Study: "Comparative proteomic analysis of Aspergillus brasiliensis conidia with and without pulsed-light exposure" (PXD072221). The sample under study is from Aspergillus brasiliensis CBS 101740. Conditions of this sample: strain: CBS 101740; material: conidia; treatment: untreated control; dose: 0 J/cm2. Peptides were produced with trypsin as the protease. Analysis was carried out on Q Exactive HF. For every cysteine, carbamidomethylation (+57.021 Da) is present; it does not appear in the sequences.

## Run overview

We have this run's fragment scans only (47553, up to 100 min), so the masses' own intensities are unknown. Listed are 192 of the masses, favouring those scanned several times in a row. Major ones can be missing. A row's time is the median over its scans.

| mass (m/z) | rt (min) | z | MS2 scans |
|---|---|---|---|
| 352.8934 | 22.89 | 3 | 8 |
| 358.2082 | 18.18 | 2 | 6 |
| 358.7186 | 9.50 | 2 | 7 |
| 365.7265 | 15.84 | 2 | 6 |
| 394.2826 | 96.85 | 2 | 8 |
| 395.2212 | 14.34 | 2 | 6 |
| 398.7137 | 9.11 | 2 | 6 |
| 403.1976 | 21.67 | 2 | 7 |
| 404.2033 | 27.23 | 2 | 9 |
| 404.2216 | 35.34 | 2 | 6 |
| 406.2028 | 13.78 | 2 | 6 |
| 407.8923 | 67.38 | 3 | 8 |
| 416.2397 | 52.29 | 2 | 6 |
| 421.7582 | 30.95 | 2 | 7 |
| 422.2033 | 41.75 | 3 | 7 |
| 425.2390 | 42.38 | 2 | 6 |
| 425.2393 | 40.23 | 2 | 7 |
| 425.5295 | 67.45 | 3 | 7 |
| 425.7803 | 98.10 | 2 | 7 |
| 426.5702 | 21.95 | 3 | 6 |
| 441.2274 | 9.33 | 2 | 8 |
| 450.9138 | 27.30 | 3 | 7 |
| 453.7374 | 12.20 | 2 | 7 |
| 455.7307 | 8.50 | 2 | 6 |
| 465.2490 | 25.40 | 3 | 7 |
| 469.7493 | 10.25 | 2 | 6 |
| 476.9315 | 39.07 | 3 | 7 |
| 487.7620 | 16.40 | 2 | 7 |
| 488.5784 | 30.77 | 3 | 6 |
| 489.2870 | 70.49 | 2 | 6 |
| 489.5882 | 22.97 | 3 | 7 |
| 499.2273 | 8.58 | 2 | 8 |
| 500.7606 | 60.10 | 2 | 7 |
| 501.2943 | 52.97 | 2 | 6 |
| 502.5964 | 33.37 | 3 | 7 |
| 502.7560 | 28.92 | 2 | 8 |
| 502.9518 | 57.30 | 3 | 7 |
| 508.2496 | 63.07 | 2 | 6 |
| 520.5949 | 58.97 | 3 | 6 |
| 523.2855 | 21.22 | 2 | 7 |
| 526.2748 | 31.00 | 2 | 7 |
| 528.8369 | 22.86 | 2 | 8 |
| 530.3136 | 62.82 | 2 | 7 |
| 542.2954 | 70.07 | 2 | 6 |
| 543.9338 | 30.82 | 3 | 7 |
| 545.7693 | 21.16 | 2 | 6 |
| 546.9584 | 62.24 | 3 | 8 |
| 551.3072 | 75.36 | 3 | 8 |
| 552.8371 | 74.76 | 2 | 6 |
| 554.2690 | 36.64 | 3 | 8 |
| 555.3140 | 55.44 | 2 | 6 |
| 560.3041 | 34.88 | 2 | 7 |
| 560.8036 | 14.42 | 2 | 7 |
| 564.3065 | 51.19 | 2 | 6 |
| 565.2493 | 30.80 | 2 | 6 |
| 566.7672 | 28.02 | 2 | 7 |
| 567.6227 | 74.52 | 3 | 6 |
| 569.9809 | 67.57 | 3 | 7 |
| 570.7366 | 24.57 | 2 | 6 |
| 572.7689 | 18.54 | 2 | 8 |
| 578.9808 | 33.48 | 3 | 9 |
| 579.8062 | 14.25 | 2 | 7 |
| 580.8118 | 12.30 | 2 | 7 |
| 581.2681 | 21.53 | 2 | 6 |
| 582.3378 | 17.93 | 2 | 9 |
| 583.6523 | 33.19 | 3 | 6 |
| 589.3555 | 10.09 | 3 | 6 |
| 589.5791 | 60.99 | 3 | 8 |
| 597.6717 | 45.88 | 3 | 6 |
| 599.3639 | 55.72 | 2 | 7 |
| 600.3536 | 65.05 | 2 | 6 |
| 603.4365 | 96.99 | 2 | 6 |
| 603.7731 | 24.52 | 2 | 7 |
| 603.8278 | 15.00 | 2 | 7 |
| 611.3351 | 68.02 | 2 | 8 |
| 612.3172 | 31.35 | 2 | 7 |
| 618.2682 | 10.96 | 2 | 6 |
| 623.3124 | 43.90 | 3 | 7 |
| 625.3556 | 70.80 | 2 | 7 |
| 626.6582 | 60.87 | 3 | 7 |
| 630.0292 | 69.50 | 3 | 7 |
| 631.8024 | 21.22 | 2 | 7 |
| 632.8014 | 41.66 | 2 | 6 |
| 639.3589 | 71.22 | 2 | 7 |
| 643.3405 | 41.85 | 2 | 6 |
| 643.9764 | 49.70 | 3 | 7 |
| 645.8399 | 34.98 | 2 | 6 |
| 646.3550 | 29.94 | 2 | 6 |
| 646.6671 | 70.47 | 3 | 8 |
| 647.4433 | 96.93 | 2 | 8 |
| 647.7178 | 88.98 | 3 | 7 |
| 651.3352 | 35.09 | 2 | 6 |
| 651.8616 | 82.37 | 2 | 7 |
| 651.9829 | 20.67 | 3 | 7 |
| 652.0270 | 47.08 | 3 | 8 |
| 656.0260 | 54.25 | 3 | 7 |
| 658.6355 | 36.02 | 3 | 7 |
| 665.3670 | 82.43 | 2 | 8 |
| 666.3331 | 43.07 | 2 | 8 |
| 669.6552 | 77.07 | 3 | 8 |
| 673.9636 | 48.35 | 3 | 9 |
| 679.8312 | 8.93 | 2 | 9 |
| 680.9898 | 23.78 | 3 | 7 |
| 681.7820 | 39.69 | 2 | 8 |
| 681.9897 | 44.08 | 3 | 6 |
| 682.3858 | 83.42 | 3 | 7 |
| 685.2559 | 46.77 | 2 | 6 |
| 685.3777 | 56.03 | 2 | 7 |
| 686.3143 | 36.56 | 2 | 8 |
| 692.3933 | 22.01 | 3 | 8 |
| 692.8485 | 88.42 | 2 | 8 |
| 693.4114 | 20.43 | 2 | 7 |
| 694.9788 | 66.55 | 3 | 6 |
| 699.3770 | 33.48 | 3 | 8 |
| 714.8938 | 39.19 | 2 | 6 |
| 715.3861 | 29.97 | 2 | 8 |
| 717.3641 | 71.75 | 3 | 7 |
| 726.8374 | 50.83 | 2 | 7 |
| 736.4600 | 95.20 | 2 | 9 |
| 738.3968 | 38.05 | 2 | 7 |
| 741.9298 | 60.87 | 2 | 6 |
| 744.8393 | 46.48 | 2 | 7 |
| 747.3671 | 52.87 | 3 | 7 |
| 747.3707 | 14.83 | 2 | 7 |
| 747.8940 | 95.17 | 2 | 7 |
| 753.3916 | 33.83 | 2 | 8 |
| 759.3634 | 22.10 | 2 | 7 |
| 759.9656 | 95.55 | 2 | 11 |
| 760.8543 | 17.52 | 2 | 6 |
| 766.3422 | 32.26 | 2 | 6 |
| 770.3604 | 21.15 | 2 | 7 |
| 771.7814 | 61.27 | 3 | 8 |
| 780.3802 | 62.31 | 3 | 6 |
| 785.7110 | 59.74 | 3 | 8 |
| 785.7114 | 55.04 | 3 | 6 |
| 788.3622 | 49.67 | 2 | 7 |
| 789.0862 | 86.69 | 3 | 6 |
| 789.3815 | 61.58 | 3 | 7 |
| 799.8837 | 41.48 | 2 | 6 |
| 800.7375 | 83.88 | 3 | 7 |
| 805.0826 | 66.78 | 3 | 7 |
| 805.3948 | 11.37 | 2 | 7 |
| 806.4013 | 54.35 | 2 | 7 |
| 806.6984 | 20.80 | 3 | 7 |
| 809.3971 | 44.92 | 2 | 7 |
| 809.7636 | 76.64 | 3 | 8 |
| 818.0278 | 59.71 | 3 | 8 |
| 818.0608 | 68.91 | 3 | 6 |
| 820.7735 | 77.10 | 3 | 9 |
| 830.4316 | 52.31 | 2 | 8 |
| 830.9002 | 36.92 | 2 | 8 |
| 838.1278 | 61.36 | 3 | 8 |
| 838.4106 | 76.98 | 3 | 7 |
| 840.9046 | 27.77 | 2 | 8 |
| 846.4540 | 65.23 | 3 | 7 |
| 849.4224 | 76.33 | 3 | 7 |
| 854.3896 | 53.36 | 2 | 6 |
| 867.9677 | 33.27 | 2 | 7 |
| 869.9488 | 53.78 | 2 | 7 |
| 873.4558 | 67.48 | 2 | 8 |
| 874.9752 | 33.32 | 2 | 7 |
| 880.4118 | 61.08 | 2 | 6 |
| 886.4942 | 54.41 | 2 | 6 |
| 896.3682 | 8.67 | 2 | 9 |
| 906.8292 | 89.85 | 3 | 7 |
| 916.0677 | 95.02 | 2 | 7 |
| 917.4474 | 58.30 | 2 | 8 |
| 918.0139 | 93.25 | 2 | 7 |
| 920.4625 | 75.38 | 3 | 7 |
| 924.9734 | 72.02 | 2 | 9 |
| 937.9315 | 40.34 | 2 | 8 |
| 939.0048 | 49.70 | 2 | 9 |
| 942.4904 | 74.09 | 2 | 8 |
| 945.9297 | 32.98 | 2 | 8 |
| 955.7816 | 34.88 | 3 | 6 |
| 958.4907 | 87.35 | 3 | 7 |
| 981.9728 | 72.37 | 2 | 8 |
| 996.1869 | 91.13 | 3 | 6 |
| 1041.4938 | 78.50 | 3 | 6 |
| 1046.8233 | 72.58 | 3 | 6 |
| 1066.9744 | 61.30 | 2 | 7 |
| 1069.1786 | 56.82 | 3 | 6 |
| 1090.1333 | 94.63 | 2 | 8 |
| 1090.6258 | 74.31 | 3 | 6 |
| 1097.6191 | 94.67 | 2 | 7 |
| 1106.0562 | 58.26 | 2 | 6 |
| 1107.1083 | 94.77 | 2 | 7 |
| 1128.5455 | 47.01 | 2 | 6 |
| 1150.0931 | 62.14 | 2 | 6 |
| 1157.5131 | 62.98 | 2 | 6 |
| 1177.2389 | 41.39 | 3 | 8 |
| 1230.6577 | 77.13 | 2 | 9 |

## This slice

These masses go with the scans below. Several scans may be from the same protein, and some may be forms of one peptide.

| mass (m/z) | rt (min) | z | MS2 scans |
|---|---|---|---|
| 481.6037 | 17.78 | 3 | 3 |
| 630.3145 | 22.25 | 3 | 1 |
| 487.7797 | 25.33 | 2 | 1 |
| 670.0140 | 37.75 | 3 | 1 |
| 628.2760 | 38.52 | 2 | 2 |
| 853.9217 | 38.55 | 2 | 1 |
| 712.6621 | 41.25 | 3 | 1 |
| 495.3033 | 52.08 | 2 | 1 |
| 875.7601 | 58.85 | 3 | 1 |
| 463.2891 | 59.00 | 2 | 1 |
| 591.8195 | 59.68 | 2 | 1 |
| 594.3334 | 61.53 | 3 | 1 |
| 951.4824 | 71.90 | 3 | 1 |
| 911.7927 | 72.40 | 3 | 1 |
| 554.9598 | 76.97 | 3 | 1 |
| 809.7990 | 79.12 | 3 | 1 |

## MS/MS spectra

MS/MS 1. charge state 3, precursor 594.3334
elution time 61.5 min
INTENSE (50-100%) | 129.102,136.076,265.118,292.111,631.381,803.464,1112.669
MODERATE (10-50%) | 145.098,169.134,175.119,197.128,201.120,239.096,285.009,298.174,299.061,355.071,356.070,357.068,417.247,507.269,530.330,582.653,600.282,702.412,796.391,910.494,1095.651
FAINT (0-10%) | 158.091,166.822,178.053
Fragment ions:
ion	m/z
immonium Y	136.076
y1-NH3	158.091
int PV-CO	169.134
y1	175.119
int PV	197.128
a2	265.118
y3	417.247
y4	530.330
y5	631.381
y6	702.412
y7	803.464
y10-NH3	1095.651
y10	1112.669
Candidate sequences:
  YEFTKPVITATLLER (0.99)

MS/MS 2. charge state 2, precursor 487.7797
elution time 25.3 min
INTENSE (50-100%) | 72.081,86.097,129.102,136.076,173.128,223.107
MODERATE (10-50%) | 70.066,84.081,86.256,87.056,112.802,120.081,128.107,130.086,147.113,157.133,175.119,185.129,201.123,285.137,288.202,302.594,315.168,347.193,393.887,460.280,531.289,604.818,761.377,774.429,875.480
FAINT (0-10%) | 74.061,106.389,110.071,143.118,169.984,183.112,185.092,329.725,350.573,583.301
Fragment ions:
ion	m/z
immonium V	72.081
immonium T	74.061
immonium K-NH3	84.081
immonium L/I	86.097
immonium N	87.056
y1-H2O	129.102
y1-NH3	130.086
y1	147.113
a2	173.128
b2-H2O	183.112
b2	201.123
int SNL	315.168
y3	347.193
y4	460.280
y7	774.429
y8	875.480
Candidate sequences:
  VTSNLLAEK (0.99)

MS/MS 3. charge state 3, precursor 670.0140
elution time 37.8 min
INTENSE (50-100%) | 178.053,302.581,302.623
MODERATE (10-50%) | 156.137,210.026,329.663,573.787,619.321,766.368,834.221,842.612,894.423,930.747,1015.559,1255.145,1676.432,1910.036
Fragment ions:
ion	m/z
b5	619.321
b6	766.368
b7	894.423
y9	1015.559
Candidate sequences:
  ARYEVM(ox)QVNSQLNALQK (0.90)

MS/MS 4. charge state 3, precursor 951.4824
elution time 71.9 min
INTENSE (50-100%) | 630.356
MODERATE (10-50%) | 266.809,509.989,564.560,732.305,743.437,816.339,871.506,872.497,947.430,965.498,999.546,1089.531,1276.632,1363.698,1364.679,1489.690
Fragment ions:
ion	m/z
y6	630.356
y7	743.437
y8	871.506
y9	999.546
b9	1089.531
y12	1363.698
Candidate sequences:
  LTDNFNRVEWTISNYQQLPSSAIR (0.90)

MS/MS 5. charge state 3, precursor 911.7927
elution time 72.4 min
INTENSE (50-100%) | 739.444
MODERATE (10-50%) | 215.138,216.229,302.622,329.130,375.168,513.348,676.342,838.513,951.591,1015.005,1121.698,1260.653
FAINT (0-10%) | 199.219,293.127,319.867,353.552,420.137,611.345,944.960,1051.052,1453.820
Fragment ions:
ion	m/z
b2	215.138
b3	375.168
int CCV	420.137
y4	513.348
y6	739.444
y7	838.513
y8	951.591
y10	1121.698
Candidate sequences:
  TLCCVLENYQTDDGIIVPEPLRK (0.90)

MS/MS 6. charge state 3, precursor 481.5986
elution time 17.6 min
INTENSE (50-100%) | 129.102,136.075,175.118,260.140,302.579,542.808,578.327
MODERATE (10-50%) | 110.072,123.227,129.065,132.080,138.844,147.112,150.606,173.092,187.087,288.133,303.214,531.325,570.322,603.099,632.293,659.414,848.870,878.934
Fragment ions:
ion	m/z
y1	175.118
a2	260.140
b2	288.133
y2	303.214
y4	531.325
y9(2+)	542.808
y10(2+)	578.327
y5	659.414
Candidate sequences:
  TWAPDNVKVEKR (0.90)

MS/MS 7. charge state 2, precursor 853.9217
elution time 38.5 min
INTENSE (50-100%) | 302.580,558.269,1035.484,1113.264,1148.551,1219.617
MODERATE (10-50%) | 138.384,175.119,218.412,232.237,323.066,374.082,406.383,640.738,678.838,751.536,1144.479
Fragment ions:
ion	m/z
y1	175.119
b5	558.269
y12(2+)	678.838
y9	1035.484
y10	1148.551
y11	1219.617
Candidate sequences:
  SYVHALNATLCATER isolated at M+1 (0.90)

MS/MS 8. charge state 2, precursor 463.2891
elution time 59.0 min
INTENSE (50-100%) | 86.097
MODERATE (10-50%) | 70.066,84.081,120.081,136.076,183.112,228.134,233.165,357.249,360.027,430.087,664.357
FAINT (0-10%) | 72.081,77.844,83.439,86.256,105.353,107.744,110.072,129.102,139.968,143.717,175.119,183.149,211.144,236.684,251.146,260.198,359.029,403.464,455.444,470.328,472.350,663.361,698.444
Fragment ions:
ion	m/z
immonium P	70.066
immonium K-NH3	84.081
immonium L/I	86.097
y1-H2O	129.102
b2	228.134
y2	260.198
y3	357.249
y4	470.328
y6	698.444
Candidate sequences:
  LNLDIPLK (0.98)

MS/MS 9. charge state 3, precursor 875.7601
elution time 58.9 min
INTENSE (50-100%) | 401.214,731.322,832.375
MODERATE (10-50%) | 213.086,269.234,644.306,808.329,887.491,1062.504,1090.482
Fragment ions:
ion	m/z
int PD	213.086
y3	401.214
y6	644.306
y7	731.322
y8	832.375
b8	887.491
Candidate sequences:
  IKFPSTNVPDYTTTDLTSGADPER (0.60)

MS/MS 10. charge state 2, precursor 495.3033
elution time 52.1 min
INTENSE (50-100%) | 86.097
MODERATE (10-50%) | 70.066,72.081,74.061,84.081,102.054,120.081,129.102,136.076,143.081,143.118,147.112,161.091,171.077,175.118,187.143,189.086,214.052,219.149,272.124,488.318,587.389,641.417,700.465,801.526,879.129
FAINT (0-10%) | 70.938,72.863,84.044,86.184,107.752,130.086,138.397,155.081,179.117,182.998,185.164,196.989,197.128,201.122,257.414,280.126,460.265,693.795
Fragment ions:
ion	m/z
immonium V	72.081
a1	74.061
immonium L/I	86.097
a2	161.091
b2-H2O	171.077
y1	175.118
b2	189.086
int SI	201.122
b3-H2O	272.124
y4	488.318
y5	587.389
y6	700.465
y7	801.526
Candidate sequences:
  TSTLVSILR (0.99)

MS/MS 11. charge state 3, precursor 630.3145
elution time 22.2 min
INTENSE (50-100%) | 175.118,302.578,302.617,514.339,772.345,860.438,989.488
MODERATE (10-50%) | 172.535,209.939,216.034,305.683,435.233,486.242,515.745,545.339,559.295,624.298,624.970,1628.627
Fragment ions:
ion	m/z
y1	175.118
y9-H2O(2+)	486.242
y5	545.339
y10(2+)	559.295
b8	772.345
y8	860.438
y9	989.488
Candidate sequences:
  DGGDKEAVKEGEEASIVR (0.90)

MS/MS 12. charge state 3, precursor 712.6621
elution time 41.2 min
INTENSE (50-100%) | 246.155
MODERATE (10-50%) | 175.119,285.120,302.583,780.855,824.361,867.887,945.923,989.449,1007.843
Fragment ions:
ion	m/z
y1	175.119
y2	246.155
b4-H2O	285.120
y13(2+)	780.855
y15(2+)	867.887
y18(2+)	989.449
Candidate sequences:
  SASGVSSIVEEDDDDRLDAR (0.90)

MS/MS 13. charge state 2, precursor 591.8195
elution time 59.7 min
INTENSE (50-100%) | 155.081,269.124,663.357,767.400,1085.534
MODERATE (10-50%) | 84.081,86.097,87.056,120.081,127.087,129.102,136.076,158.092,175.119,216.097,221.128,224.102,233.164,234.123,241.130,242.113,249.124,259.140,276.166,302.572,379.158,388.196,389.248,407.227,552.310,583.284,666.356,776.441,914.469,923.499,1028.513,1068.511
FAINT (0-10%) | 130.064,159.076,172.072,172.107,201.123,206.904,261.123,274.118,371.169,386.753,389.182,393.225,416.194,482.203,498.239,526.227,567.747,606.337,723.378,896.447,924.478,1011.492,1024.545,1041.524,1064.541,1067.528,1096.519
Fragment ions:
ion	m/z
immonium L/I	86.097
immonium N	87.056
immonium F	120.081
y1-NH3	158.092
b2	159.076
y1	175.119
b3-H2O	242.113
b4-H2O	389.182
y3	393.225
y5	606.337
y6	663.357
y7	776.441
Candidate sequences:
  ASTFIGNVFAR (0.99)

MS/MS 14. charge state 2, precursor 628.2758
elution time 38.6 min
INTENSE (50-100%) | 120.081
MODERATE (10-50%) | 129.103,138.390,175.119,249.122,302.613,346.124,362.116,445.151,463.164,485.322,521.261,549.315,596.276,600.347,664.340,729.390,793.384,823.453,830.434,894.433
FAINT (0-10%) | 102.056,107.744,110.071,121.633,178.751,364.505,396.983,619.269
Fragment ions: no ion series assigned
Candidate sequences: unassigned

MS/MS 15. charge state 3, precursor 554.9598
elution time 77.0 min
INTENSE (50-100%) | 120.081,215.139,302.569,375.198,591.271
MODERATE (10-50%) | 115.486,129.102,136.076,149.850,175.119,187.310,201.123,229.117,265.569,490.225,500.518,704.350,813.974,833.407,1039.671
Fragment ions:
ion	m/z
y1	175.119
y3	375.198
y4	490.225
y5	591.271
y6	704.350
Candidate sequences:
  TALTLTVEELTDEAR isolated at M+1 (0.90)

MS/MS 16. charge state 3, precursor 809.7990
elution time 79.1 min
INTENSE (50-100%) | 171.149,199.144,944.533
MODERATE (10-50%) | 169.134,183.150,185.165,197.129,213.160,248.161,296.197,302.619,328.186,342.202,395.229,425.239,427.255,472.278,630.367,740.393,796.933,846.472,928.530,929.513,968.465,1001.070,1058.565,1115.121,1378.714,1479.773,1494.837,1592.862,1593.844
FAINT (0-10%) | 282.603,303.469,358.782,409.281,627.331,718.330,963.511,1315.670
Fragment ions:
ion	m/z
int PV-CO	169.134
a2	171.149
int VL-CO	185.165
int PV	197.129
b2	199.144
int VL	213.160
y2	248.161
int PVV	296.197
int VLD	328.186
int LDL	342.202
y3	395.229
int LPVV	409.281
int DLPV	425.239
b4	427.255
y13(2+)	740.393
y14(2+)	796.933
y15(2+)	846.472
y17(2+)	944.533
y8	963.511
y18(2+)	1001.070
y20(2+)	1115.121
y12	1378.714
y13	1479.773
y14	1592.862
Candidate sequences:
  VVLDLPVVITTASRPETIQFTK (0.90)

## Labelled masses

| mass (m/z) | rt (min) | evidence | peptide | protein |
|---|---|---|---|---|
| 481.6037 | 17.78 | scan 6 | TWAPDNVKVEKR | serine--tRNA ligase (A0A1L9UAU1) |
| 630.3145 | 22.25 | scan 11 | DGGDKEAVKEGEEASIVR | Nicotinate-nucleotide pyrophosphorylase [carboxylating] (A0A1L9V376) |
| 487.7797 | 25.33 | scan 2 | VTSNLLAEK | Vacuolar protein sorting-associated protein 17 (A0A1L9UAB8) |
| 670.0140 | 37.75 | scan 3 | ARYEVM(ox)QVNSQLNALQK | serine--tRNA ligase (A0A1L9UAU1) |
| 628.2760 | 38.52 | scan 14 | unknown | - |
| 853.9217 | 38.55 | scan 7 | SYVHALNATLCATER isolated at M+1 | serine--tRNA ligase (A0A1L9UAU1) |
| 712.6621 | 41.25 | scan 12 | SASGVSSIVEEDDDDRLDAR | Vacuolar protein sorting-associated protein 17 (A0A1L9UAB8) |
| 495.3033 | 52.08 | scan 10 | TSTLVSILR | Nicotinate-nucleotide pyrophosphorylase [carboxylating] (A0A1L9V376) |
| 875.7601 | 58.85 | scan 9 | IKFPSTNVPDYTTTDLTSGADPER (uncertain) | Dolichyl-diphosphooligosaccharide--protein glycosyltransferase subunit 1 (A0A1L9UUP9), if the peptide is right |
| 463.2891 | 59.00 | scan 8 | LNLDIPLK | Enoyl reductase (ER) domain-containing protein (A0A1L9UZX6) |
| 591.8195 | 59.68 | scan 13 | ASTFIGNVFAR | Metal-dependent protein hydrolase (A0A1L9URD7) |
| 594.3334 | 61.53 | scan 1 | YEFTKPVITATLLER | Dolichyl-diphosphooligosaccharide--protein glycosyltransferase subunit 1 (A0A1L9UUP9) |
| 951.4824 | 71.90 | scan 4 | LTDNFNRVEWTISNYQQLPSSAIR | Dolichyl-diphosphooligosaccharide--protein glycosyltransferase subunit 1 (A0A1L9UUP9) |
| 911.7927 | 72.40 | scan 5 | TLCCVLENYQTDDGIIVPEPLRK | serine--tRNA ligase (A0A1L9UAU1) |
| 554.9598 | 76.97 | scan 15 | TALTLTVEELTDEAR isolated at M+1 | Dolichyl-diphosphooligosaccharide--protein glycosyltransferase subunit 1 (A0A1L9UUP9) |
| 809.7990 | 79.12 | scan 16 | VVLDLPVVITTASRPETIQFTK | Enoyl reductase (ER) domain-containing protein (A0A1L9UZX6) |

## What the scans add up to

- Scans 1, 4 and 15: 3 peptides of Dolichyl-diphosphooligosaccharide--protein glycosyltransferase subunit 1 (ASPBRDRAFT_368215, A0A1L9UUP9). These scans cover residues 233-247, 273-296 and 443-457 of its 469 residues. Scan 9 may belong here too.
- Scans 2 and 12: 2 peptides of Vacuolar protein sorting-associated protein 17 (ASPBRDRAFT_46828, A0A1L9UAB8). These scans cover residues 434-442 and 560-579 of its 590 residues.
- Scans 3, 5, 6 and 7: 4 peptides of serine--tRNA ligase (ASPBRDRAFT_184768, A0A1L9UAU1). These scans cover residues 45-61, 130-141 and 389-426 of its 474 residues.
- Scans 8 and 16: 2 peptides of Enoyl reductase (ER) domain-containing protein (ASPBRDRAFT_60884, A0A1L9UZX6). These scans cover residues 175-196 and 217-224 of its 350 residues.
- Scans 10 and 11: 2 peptides of Nicotinate-nucleotide pyrophosphorylase [carboxylating] (ASPBRDRAFT_114727, A0A1L9V376). These scans cover residues 119-127 and 187-204 of its 317 residues.